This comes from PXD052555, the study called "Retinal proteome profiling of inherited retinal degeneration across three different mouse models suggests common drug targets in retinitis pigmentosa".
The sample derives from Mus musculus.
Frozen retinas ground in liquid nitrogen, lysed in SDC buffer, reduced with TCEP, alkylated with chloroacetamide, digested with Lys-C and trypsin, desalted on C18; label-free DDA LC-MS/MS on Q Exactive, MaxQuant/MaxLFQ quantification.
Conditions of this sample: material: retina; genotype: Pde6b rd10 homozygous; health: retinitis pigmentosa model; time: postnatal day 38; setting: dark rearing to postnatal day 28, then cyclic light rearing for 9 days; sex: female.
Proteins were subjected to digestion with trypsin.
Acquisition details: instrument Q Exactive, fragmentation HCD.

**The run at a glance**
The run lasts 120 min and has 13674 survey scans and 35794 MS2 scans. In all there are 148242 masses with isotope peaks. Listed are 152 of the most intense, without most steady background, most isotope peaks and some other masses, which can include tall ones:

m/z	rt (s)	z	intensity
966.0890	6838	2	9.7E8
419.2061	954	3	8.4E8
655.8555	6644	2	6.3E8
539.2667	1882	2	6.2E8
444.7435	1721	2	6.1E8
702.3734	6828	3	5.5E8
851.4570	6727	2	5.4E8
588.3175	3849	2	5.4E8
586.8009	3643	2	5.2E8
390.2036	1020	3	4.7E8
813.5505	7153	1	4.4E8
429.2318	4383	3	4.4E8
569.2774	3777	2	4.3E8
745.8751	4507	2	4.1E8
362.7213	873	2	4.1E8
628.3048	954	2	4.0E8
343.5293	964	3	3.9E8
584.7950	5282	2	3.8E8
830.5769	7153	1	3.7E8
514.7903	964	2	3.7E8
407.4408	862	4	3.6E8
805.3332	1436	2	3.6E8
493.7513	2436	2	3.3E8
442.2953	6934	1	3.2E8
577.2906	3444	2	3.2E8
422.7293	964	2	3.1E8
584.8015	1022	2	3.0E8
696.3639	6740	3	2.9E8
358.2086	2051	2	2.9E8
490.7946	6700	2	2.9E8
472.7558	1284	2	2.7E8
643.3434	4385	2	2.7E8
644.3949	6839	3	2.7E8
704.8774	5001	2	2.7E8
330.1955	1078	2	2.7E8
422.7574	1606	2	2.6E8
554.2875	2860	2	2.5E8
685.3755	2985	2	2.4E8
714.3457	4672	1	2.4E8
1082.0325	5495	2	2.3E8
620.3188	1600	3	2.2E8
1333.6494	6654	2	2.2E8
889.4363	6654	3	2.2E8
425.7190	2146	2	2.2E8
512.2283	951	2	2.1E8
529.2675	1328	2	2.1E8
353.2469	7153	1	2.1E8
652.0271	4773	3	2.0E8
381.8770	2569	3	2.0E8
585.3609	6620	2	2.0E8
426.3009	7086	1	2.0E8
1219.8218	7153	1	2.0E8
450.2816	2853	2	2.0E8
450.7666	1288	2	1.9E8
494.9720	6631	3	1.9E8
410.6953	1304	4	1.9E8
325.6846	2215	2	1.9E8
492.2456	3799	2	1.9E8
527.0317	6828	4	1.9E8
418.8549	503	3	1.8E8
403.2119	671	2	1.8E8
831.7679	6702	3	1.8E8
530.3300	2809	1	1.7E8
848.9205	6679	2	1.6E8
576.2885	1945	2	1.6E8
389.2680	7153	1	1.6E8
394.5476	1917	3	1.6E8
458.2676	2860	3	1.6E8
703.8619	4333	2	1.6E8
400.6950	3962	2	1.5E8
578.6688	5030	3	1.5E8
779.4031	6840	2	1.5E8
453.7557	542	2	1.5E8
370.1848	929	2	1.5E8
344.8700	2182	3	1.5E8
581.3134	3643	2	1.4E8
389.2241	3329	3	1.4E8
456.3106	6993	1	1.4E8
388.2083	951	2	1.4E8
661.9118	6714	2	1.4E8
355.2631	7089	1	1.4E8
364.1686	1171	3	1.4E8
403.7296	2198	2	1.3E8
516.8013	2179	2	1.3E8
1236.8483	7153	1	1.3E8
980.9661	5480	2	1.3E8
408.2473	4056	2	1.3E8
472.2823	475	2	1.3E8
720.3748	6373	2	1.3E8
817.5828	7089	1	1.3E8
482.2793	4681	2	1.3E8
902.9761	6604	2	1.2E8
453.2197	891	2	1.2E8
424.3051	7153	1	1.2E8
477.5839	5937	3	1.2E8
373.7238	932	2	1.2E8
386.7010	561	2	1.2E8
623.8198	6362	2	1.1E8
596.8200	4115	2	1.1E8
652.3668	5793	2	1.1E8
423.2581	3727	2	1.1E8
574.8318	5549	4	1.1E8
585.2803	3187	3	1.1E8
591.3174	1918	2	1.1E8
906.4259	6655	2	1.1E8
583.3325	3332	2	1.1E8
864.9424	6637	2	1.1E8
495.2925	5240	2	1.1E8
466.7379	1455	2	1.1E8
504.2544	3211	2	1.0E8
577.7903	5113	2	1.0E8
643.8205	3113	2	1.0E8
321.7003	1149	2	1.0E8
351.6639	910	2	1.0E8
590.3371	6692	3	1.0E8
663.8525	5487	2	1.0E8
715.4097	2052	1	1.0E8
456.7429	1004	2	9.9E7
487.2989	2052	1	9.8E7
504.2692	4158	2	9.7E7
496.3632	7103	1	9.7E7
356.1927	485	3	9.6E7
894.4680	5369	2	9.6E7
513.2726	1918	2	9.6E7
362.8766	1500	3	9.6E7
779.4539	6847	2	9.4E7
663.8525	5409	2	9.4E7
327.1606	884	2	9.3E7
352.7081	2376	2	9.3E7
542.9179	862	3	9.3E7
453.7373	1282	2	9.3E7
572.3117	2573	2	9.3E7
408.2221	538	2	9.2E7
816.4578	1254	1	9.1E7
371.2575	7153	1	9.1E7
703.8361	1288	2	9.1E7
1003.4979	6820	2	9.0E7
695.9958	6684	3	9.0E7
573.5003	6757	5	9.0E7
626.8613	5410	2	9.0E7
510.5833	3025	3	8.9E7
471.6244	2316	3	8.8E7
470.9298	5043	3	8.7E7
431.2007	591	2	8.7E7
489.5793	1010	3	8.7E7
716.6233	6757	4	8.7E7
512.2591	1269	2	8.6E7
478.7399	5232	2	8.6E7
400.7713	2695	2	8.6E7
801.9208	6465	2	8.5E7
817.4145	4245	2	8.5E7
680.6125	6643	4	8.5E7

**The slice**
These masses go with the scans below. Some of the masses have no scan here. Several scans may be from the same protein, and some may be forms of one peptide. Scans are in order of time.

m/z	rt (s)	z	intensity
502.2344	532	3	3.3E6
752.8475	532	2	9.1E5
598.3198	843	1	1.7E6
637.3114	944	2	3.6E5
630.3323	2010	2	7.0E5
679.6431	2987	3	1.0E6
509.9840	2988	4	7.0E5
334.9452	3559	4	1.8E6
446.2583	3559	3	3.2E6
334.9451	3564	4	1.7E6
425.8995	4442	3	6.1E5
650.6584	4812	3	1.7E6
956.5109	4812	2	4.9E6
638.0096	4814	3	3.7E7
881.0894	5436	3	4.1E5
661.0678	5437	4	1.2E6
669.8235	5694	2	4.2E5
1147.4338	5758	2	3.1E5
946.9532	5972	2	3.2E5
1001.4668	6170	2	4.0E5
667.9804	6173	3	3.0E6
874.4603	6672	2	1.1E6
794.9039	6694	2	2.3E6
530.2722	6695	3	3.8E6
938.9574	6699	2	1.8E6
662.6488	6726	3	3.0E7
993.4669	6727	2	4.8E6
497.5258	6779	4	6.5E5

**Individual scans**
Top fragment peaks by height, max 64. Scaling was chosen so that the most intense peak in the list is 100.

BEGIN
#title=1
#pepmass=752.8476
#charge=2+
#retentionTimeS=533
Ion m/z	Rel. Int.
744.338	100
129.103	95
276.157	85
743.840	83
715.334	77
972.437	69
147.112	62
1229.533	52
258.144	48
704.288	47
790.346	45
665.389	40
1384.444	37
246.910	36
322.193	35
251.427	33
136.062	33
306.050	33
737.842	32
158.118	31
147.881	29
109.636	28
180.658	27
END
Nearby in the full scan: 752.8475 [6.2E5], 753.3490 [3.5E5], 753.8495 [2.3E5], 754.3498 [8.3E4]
Peak labels:
y1 +K 147.112
y2 +E 276.157
y7 790.346
b7 715.334
b10 +AGE 972.437
b12 +QE 1229.533
y1-H2O 129.103
a3 258.144
parent-H2O++ 743.840
parent-NH3++ 744.338
Candidates:
1. SPTTRGDAGEQEEK: probable

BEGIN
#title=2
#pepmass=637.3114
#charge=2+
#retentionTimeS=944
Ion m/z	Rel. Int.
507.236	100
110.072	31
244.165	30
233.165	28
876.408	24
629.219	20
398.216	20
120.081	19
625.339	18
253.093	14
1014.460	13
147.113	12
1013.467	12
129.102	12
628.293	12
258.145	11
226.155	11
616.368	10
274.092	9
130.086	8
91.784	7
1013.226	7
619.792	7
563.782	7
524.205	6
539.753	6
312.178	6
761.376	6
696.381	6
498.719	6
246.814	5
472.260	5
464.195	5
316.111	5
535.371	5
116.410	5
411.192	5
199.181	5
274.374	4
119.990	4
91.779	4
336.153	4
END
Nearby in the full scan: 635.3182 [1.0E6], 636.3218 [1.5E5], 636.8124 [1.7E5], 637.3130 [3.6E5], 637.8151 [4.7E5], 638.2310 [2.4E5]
Peak labels:
y1 +K 147.113
y2 +P 244.165
y7 761.376
y8 +D 876.408
y9 +H 1013.467
y9++ 507.236
y10++ +I 563.782
b3 +FIH 398.216
y1-H2O 129.102
y1-NH3 130.086
y2-H2O 226.155
y9-NH3++ 498.719
a2 233.165
int(HD) 253.093
imm H 110.072
imm F 120.081
Candidates:
1. FIHDQTSSNPK: secure

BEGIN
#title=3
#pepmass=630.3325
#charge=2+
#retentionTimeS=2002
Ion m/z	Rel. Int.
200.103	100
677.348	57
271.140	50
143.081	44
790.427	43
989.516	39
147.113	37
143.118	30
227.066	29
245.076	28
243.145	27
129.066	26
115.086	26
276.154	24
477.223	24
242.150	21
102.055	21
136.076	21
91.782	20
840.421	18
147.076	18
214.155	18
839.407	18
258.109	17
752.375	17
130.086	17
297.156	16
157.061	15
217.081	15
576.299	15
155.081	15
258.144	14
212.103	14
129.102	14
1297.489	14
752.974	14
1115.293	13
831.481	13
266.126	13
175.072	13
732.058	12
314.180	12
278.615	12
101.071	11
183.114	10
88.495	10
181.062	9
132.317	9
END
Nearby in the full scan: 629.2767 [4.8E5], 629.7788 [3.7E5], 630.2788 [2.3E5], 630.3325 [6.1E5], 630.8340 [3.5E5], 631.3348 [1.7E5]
Peak labels:
y1 +K 147.113
y2 +E 276.154
y5 +VNS 576.299
y6 +T 677.348
y7 +L 790.427
y9 +AQ 989.516
b2 +AA 143.081
b3 +G 200.103
b4 +A 271.140
y1-H2O 129.102
y1-NH3 130.086
y2-H2O 258.144
a2 115.086
a4 243.145
int(AG) 129.066
int(QL-CO) 214.155
int(SE) 217.081
int(QL) 242.150
imm Q 101.071
imm E 102.055
Candidates:
1. AAGAAQLTVNSEK: secure

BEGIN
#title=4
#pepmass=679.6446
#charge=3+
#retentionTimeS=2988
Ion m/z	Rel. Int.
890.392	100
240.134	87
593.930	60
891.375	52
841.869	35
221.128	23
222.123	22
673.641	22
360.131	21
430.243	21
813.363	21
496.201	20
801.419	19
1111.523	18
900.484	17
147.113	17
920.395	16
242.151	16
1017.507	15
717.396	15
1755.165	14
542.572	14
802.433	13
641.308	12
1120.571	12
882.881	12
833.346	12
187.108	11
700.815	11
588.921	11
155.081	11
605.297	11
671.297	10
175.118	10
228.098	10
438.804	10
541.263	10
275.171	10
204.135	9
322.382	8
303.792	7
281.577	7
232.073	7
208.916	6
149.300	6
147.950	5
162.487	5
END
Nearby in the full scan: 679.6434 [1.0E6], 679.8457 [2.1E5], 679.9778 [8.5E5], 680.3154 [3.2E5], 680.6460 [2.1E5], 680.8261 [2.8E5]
Peak labels:
y1 +K 147.113
y3 +PW 430.243
y7 920.395
y13++ 813.363
y14++ +G 841.869
y15++ +P 890.392
y15+++ 593.930
y14-NH3++ 833.346
b2-H2O 240.134
parent-H2O+++ 673.641
int(PGPED) 496.201
Candidates:
1. EKPGPEDNLHDQC(+57.02)SPWK: probable

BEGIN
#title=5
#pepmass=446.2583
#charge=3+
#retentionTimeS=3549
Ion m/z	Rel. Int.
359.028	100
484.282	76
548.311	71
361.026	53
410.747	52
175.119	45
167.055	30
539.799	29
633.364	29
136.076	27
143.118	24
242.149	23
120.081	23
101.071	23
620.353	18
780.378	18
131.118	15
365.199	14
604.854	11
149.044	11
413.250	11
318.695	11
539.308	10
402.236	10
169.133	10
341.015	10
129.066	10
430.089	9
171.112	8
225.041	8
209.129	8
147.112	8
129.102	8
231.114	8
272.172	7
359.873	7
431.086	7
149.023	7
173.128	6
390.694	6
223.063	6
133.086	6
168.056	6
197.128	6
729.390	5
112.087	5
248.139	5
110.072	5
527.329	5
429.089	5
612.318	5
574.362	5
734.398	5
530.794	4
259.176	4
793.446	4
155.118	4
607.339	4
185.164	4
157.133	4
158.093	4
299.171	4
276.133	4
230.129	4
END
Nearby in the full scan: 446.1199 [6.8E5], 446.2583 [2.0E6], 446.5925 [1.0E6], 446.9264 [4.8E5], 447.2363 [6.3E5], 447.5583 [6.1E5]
Peak labels:
y1 +R 175.119
y7++ 410.747
y8++ +F 484.282
y9++ +Q 548.311
y10++ +L 604.854
y11++ +G 633.364
b2 +AG 129.066
b3 +L 242.149
y1-NH3 158.093
y5-NH3 607.339
y7-NH3++ 402.236
y9-NH3++ 539.799
a2 101.071
int(GL-CO) 143.118
int(PV-CO) 169.133
int(GL) 171.112
int(PV) 197.128
int(QF-CO) 248.139
int(QF) 276.133
int(GLQ) 299.171
imm H 110.072
imm R-NH3 112.087
imm F 120.081
Candidates:
1. AGLQFPVGRVHR: secure

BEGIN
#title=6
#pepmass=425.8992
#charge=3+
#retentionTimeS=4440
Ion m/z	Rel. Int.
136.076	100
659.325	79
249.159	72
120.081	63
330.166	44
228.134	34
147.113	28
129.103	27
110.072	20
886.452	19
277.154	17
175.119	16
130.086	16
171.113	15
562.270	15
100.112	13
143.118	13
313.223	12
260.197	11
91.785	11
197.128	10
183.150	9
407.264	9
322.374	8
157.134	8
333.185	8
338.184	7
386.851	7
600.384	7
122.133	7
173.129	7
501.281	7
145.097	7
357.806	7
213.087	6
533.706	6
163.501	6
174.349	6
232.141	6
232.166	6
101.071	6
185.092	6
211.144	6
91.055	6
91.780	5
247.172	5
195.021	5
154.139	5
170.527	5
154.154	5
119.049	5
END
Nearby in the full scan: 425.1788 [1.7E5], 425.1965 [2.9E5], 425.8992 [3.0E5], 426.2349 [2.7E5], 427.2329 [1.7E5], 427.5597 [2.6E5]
Peak labels:
y1 +R 175.119
y2 +Y 338.184
y4 +SH 562.270
y5 +P 659.325
y5++ 330.166
y8 +GGL 886.452
b2 +LY 277.154
a2 249.159
int(LG-CO) 143.118
int(LG) 171.113
int(LP-CO) 183.150
int(PS) 185.092
int(LP) 211.144
int(LGG) 228.134
imm H 110.072
imm Y 136.076
Candidates:
1. LYLGGLPSHYR: secure

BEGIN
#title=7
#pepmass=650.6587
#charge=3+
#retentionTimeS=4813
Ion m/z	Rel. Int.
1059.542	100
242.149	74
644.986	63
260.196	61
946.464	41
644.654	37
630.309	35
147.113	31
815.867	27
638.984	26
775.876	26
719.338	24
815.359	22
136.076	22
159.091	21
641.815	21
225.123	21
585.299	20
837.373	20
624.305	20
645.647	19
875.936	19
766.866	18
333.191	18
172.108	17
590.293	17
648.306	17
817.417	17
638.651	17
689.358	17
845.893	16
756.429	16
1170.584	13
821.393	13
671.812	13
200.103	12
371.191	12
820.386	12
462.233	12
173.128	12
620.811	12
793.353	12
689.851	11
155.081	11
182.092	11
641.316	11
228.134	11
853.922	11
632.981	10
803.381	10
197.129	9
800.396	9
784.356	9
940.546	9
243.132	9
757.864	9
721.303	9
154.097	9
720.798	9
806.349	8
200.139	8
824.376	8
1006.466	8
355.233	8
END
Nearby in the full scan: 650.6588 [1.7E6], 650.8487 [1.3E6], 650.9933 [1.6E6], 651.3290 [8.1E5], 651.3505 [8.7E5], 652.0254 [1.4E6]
Peak labels:
y1 +K 147.113
y2 +L 260.196
y12++ 689.851
y14++ +GD 775.876
y16++ +TV 875.936
b2 +QA 200.103
b16++ 845.893
y14-H2O++ 766.866
b2-H2O 182.092
b16-NH3++ 837.373
a2 172.108
parent-H2O+++ 644.654
parent-NH3+++ 644.986
int(VGDV) 371.191
Candidates:
1. QATVGDVNTDRPGLLDLK with a calcium ion in place of two protons (+37.947 Da) (unlocalised): uncertain

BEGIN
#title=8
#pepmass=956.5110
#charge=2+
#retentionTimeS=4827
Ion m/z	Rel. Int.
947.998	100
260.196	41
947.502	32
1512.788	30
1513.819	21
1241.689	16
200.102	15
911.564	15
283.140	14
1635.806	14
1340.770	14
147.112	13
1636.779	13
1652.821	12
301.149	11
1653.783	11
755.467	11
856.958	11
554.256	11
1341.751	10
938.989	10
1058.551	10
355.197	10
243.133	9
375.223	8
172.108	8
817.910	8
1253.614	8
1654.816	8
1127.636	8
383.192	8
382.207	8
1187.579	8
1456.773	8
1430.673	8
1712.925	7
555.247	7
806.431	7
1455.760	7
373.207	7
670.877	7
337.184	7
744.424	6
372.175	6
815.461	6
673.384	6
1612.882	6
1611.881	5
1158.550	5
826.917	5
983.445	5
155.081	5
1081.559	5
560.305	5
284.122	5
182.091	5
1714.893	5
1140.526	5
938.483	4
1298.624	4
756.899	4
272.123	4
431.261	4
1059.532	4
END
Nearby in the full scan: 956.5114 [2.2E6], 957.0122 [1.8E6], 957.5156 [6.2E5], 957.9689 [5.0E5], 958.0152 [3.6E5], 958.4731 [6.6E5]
Peak labels:
y1 +K 147.112
y2 +L 260.196
y3 +D 375.223
y7 755.467
y8 +R 911.564
y10 +TD 1127.636
y11 +N 1241.689
y12 +V 1340.770
y12++ 670.877
y13 +D 1455.760
y14 +G 1512.788
y14++ 756.899
y15 +V 1611.881
y15++ 806.431
y16 +T 1712.925
y16++ 856.958
b2 +QA 200.102
b3 +T 301.149
b16 1652.821
b16++ 826.917
b2-H2O 182.091
b3-H2O 283.140
b3-NH3 284.122
b4-H2O 382.207
b4-NH3 383.192
b6-H2O 554.256
b6-NH3 555.247
b10-H2O 983.445
b11-NH3 1140.526
b16-NH3 1635.806
b16-H2O++ 817.910
a2 172.108
parent-H2O++ 947.502
parent-NH3++ 947.998
int(PG) 155.081
int(VGD) 272.123
y13 iso1 1456.773
y15 iso1 1612.882
Candidates:
1. QATVGDVNTDRPGLLDLK: secure

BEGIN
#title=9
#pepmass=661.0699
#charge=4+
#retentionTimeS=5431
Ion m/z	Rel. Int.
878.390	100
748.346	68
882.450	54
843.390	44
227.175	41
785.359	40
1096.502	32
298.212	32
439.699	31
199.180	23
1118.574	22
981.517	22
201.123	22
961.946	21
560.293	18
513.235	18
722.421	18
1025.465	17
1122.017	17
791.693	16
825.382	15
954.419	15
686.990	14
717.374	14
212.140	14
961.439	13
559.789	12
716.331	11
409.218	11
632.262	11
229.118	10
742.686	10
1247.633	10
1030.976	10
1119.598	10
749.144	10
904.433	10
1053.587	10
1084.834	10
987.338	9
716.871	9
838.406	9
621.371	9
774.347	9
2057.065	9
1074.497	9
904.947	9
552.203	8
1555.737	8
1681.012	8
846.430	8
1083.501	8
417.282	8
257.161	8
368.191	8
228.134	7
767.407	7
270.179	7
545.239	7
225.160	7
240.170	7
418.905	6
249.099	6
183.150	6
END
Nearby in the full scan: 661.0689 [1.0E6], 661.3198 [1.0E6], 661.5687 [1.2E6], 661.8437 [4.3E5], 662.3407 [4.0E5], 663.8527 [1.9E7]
Peak labels:
y3 +SFR 409.218
y5 +IV 621.371
y6 +T 722.421
y7 +C(+57.02) 882.450
y8 +V 981.517
y9 +H 1118.574
y9++ 559.789
y12++ +SVQ 716.871
y14++ +C(+57.02)V 846.430
y16++ +DD 961.439
y17+++ +H 686.990
y19++ +PS 1122.017
y19+++ 748.346
y22+++ +GVE 843.390
b3 +LGV 270.179
int(PSHDD) 552.203
y12++ iso1 717.374
y16++ iso1 961.946
Candidates:
1. LGVEPSHDDC(+57.02)VSVQHVC(+57.02)TIVSFR: secure

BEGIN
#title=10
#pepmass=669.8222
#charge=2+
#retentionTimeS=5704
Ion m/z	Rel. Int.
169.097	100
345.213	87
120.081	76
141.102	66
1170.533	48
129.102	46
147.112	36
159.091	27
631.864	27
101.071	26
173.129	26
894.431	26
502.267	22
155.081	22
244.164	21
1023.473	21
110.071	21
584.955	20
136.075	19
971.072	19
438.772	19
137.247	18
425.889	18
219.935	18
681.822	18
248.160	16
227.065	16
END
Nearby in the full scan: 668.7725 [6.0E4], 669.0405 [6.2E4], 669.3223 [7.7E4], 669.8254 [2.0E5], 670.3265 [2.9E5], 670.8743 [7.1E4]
Peak labels:
y1 +K 147.112
y2 +T 248.160
y3 +P 345.213
y7 894.431
y8 +E 1023.473
y9 +F 1170.533
b2 +PA 169.097
y1-H2O 129.102
a2 141.102
imm F 120.081
Candidates:
1. PAFEEFC(+57.02)LPTK: secure

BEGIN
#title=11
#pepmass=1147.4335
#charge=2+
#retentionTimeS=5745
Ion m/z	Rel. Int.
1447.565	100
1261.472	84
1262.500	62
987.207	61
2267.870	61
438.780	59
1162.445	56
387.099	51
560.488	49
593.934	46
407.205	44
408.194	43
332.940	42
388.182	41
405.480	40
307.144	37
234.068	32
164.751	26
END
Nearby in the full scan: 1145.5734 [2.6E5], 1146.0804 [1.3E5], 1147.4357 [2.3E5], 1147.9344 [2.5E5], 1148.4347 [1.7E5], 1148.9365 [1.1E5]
Peak labels:
y2 +C(+57.02)K 307.144
y3 +T 408.194
y10 1261.472
y11 +W 1447.565
b8 1162.445
b3-H2O 387.099
Candidates:
1. EDC(+57.02)QQWWEDC(+57.02)QSSFTC(+57.02)K: probable

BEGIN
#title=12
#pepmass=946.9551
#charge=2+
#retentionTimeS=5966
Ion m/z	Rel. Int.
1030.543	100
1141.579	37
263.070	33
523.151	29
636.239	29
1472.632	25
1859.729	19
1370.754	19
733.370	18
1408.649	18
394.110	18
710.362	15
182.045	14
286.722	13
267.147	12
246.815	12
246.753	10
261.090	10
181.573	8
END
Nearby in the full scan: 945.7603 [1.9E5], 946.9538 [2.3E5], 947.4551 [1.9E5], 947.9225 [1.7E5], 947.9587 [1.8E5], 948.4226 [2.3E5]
Peak labels:
y7 733.370
y10 +PSI 1030.543
y13 +LVQ 1370.754
b2 +DM(+15.99) 263.070
b3 +M 394.110
b4 +E 523.151
b5 +L 636.239
y11-NH3 1141.579
int(ME) 261.090
Candidates:
1. DM(+15.99)MELVQPSISGVDLDK: probable

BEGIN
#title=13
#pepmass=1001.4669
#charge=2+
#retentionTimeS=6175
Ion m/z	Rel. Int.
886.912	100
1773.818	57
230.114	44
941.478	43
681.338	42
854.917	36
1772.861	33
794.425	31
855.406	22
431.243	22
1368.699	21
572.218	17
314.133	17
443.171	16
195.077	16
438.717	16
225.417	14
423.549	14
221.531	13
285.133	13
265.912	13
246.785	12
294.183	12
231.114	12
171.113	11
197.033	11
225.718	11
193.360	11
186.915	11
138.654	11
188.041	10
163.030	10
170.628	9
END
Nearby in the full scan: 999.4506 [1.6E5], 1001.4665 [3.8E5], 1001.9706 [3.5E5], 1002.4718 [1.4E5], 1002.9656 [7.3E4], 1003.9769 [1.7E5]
Peak labels:
y2 +FK 294.183
y3 +H 431.243
y5 +YS 681.338
y6 +I 794.425
y7 +F 941.478
y14++ 886.912
b2 +TQ 230.114
y14-CH4SO++ 854.917
int(PTD) 314.133
int(PTDEE) 572.218
Candidates:
1. TQPTDEEM(+15.99)LFIYSHFK: probable

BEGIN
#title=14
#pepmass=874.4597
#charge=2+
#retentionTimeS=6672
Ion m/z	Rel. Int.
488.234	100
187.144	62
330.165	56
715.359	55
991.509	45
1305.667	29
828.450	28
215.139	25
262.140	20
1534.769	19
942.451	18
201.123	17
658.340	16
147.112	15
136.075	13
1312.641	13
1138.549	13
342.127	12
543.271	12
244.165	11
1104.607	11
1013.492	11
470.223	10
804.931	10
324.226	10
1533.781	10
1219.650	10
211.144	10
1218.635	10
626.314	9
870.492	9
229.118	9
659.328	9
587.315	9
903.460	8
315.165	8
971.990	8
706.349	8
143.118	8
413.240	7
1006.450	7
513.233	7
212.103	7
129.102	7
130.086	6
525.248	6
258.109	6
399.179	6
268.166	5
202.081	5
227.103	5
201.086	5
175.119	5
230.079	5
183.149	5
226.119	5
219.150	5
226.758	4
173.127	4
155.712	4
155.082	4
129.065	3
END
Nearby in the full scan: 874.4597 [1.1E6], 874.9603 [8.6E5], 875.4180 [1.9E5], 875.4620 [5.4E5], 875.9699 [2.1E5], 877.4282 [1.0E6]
Peak labels:
y1 +K 147.112
y2 +D 262.140
y4 +PE 488.234
y6 +GL 658.340
y7 +G 715.359
y8 +I 828.450
y9 +Y 991.509
y11 +NL 1218.635
y12 +S 1305.667
y14 +DI 1533.781
b2 +TI 215.139
b3 +D 330.165
y1-H2O 129.102
y1-NH3 130.086
y4-H2O 470.223
b6-H2O 626.314
a2 187.144
int(IS-CO) 173.127
int(LP-CO) 183.149
int(IS) 201.123
int(SN) 202.081
int(LP) 211.144
int(PE) 227.103
int(ID) 229.118
int(GLP) 268.166
int(ISN) 315.165
int(PED) 342.127
imm Y 136.075
Candidates:
1. TIDISNLYIGGLPEDK: secure

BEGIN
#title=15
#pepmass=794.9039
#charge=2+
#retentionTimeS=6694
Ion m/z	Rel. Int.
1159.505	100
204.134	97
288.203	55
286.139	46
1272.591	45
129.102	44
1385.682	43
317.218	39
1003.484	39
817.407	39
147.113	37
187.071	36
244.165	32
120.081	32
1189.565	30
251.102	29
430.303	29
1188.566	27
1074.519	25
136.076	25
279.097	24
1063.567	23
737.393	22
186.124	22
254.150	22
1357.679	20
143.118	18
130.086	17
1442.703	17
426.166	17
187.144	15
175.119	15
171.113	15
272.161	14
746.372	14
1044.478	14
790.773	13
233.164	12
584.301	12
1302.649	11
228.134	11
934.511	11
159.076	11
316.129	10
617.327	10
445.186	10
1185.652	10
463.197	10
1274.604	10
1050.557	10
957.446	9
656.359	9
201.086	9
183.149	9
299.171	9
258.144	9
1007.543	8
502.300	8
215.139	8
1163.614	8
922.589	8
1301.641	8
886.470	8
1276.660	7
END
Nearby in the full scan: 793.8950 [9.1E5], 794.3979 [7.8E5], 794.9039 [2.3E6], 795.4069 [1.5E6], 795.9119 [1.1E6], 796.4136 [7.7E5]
Peak labels:
y1 +K 147.113
y2 +G 204.134
y3 +L 317.218
y4 +I 430.303
y9 1050.557
y12++ +YFL 737.393
b2 +DY 279.097
b3 +F 426.166
b7 957.446
b8 +S 1044.478
b9 +D 1159.505
b10 +I 1272.591
b11 +L 1385.682
b12 +G 1442.703
y1-H2O 129.102
y1-NH3 130.086
y2-H2O 186.124
y8-NH3 886.470
a2 251.102
a11 1357.679
int(LG-CO) 143.118
int(LG) 171.113
imm F 120.081
imm Y 136.076
Candidates:
1. DYFLFRDSDILGK: secure

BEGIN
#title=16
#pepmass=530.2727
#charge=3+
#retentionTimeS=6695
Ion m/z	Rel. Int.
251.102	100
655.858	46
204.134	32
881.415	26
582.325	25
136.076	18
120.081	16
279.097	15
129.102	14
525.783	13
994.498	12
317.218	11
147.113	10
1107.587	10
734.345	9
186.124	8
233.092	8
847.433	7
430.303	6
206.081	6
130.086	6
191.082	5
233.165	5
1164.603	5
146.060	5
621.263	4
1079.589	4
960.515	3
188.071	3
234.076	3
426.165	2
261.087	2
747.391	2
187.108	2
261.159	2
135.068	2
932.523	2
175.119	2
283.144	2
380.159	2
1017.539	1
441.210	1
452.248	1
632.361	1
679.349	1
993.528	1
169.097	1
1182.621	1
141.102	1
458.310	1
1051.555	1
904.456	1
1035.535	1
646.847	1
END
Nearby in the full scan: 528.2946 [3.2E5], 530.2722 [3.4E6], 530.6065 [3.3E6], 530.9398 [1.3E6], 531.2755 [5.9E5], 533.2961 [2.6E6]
Same neutral mass as scan 15, at another charge and at about the same time. Recurring here: that scan's b2, b3, y1, y2, y3 and y4.
Peak labels:
y1 +K 147.113
y2 +G 204.134
y3 +L 317.218
y4 +I 430.303
y6 +SD 632.361
y7 +D 747.391
y8++ +R 452.248
y9++ +F 525.783
y10++ +L 582.325
y11++ +F 655.858
b2 +DY 279.097
b3 +F 426.165
y1-H2O 129.102
y1-NH3 130.086
y2-H2O 186.124
y2-NH3 187.108
y11-H2O++ 646.847
b2-H2O 261.087
a2 251.102
int(FL-CO) 233.165
int(FL) 261.159
imm F 120.081
imm Y 136.076
Candidates:
1. DYFLFRDSDILGK: secure

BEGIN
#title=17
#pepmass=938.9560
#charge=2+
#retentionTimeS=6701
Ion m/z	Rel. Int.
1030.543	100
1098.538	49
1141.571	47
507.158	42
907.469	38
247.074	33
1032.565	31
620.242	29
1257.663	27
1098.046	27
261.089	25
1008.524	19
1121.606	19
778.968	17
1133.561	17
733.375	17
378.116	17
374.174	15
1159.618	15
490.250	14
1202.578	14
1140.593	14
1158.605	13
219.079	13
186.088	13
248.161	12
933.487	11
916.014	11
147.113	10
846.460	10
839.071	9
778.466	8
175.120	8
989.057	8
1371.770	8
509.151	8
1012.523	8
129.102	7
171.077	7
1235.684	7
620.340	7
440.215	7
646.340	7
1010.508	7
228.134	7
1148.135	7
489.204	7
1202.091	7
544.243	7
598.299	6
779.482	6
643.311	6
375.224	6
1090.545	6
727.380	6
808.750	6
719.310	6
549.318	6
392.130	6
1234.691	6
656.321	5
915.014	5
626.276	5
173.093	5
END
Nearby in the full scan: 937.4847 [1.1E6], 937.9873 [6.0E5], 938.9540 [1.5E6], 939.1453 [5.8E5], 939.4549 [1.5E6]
Compared with scan 12, this peptide measures about 16.00 Da lighter. Recurring here: that scan's y7 and y10. Shifted by that mass: scan 12's b2 to 247.074, b3 to 378.116, b4 to 507.158, b5 to 620.242.
Peak labels:
y1 +K 147.113
y3 +LD 375.224
y4 +D 490.250
y6 +GV 646.340
y7 +S 733.375
y8 +I 846.460
y9 +S 933.487
y10 +P 1030.543
y11 +Q 1158.605
y12 +V 1257.663
b2 +DM 247.074
b3 +M 378.116
b4 +E 507.158
b5 +L 620.242
b6 +V 719.310
y1-H2O 129.102
y10-H2O 1012.523
y11-H2O 1140.593
y11-NH3 1141.571
y12-H2O++ 620.340
a2 219.079
int(VQ) 228.134
int(ME) 261.089
int(MEL) 374.174
int(MME) 392.130
y11 iso1 1159.618
Candidates:
1. DMMELVQPSISGVDLDK: secure

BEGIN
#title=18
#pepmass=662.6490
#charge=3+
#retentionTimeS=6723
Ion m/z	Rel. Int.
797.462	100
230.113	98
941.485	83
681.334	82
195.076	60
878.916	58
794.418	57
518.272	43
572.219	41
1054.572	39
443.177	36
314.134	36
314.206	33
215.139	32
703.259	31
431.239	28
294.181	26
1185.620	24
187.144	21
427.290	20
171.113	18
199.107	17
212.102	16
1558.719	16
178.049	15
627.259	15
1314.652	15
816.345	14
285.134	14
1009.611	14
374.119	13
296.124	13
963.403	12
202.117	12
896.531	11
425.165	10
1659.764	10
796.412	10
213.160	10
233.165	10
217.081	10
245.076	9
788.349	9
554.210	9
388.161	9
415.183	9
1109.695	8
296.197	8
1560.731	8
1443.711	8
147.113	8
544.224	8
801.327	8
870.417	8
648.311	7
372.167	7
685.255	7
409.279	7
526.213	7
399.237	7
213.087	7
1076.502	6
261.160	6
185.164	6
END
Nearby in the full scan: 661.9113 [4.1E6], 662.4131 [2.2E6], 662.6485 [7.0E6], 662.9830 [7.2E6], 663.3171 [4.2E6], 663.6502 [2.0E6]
Against scan 13, this peptide measures about 15.99 Da lighter. Shared peaks include scan 13's b2, y2, y3, y5, y6 and y7. Moved by the same mass, divided by the ion's charge: scan 13's y14++ to 878.916.
Peak labels:
y1 +K 147.113
y2 +F 294.181
y3 +H 431.239
y4 +S 518.272
y5 +Y 681.334
y6 +I 794.418
y7 +F 941.485
y8 +L 1054.572
y9 +M 1185.620
y10 +E 1314.652
y12 +DE 1558.719
y13 +T 1659.764
y14++ +P 878.916
b2 +TQ 230.113
b7 801.327
b2-H2O 212.102
b2-NH3 213.087
b5-NH3 526.213
a2 202.117
int(PT-CO) 171.113
int(PT) 199.107
int(TD) 217.081
int(LF-CO) 233.165
int(DE) 245.076
int(LF) 261.160
int(HF) 285.134
int(PTD-H2O) 296.124
int(PTD) 314.134
int(SHF) 372.167
int(DEE) 374.119
int(YSH) 388.161
int(PTDE) 443.177
int(PTDEE) 572.219
int(PTDEEM) 703.259
Candidates:
1. TQPTDEEMLFIYSHFK: secure
Probable second peptide in the scan: TLVLVPLLANNR [z=2] - b2 215.139, b3 314.206, b4 427.290, y7 797.462, y8 896.531, y9 1009.611

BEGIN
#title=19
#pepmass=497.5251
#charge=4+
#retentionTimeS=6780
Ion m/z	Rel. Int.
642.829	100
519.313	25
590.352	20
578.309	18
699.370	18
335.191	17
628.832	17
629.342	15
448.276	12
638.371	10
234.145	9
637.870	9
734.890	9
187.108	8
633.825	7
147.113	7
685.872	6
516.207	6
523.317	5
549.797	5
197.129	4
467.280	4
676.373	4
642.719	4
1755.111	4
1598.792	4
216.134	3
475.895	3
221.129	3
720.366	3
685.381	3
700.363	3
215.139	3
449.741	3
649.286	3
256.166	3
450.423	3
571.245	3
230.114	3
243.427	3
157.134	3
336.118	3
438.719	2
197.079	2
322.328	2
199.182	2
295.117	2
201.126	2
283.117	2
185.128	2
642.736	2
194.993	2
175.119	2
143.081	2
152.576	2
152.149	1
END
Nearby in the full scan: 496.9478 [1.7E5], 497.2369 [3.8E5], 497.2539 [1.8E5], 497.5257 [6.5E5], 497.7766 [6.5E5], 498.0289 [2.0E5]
Peak labels:
y1 +K 147.113
y2 +S 234.145
y3 +T 335.191
y4 +L 448.276
y5 +A 519.313
y6 +A 590.352
b4 516.207
b7++ +ILR 449.741
b9++ +SL 549.797
b10++ +G 578.309
b11++ +E 642.829
b12++ +I 699.370
b13++ +A 734.890
y2-H2O 216.134
b11-H2O++ 633.825
int(AA) 143.081
int(IA-CO) 157.134
int(IA) 185.128
int(LT-H2O) 197.129
int(LT) 215.139
int(IAA) 256.166
Candidates:
1. ERDDILRSLGEIAALTSK: secure

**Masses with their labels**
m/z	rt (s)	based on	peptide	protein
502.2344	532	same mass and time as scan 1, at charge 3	SPTTRGDAGEQEEK	Kiaa0513
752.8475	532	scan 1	SPTTRGDAGEQEEK	Kiaa0513
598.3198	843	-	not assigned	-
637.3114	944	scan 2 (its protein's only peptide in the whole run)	FIHDQTSSNPK	Slc25a1 (rests on one peptide)
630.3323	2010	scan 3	AAGAAQLTVNSEK	Ap3b2
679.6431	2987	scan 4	EKPGPEDNLHDQC(+57.02)SPWK	Folr1
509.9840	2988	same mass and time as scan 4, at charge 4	EKPGPEDNLHDQC(+57.02)SPWK	Folr1
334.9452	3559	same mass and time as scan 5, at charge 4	AGLQFPVGRVHR	H2ax (or a close relative)
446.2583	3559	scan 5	AGLQFPVGRVHR	H2ax (or a close relative)
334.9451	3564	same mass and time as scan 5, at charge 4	AGLQFPVGRVHR	H2ax (or a close relative)
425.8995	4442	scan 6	LYLGGLPSHYR	Lama1
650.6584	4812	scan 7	QATVGDVNTDRPGLLDLK with a calcium ion in place of two protons (+37.947 Da); the site is not settled (only a guess)	Dbi, if the peptide is right
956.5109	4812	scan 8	QATVGDVNTDRPGLLDLK	Dbi
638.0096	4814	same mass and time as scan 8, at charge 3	QATVGDVNTDRPGLLDLK	Dbi
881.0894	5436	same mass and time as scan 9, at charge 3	LGVEPSHDDC(+57.02)VSVQHVC(+57.02)TIVSFR	Hk1
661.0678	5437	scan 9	LGVEPSHDDC(+57.02)VSVQHVC(+57.02)TIVSFR	Hk1
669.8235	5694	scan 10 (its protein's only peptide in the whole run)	PAFEEFC(+57.02)LPTK	Uck1 (or a close relative) (rests on one peptide)
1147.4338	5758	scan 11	EDC(+57.02)QQWWEDC(+57.02)QSSFTC(+57.02)K	Folr1
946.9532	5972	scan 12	DM(+15.99)MELVQPSISGVDLDK	Scgn
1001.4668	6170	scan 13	TQPTDEEM(+15.99)LFIYSHFK	Dbi
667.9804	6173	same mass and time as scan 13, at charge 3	TQPTDEEM(+15.99)LFIYSHFK	Dbi
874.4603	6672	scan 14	TIDISNLYIGGLPEDK	Lama1
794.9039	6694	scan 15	DYFLFRDSDILGK	Hspe1
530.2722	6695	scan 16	DYFLFRDSDILGK	Hspe1
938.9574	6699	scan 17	DMMELVQPSISGVDLDK	Scgn
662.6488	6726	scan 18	TQPTDEEMLFIYSHFK	Dbi
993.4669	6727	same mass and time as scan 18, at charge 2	TQPTDEEMLFIYSHFK	Dbi
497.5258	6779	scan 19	ERDDILRSLGEIAALTSK	Vcl

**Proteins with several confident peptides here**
- Scans 4 and 11: 2 peptides of Folate receptor alpha (Folr1, P35846). These scans cover residues 43-59 and 135-151 of its 255 residues.
- Scans 6 and 14: 2 peptides of Laminin subunit alpha-1 (Lama1, P19137). These scans cover residues 2623-2638 and 2844-2854 of its 3083 residues.
- Scans 8, 13 and 18: 2 peptides of Acyl-CoA-binding protein (Dbi, P31786). These scans cover residues 18-51 of its 87 residues. Scan 7 may belong here too.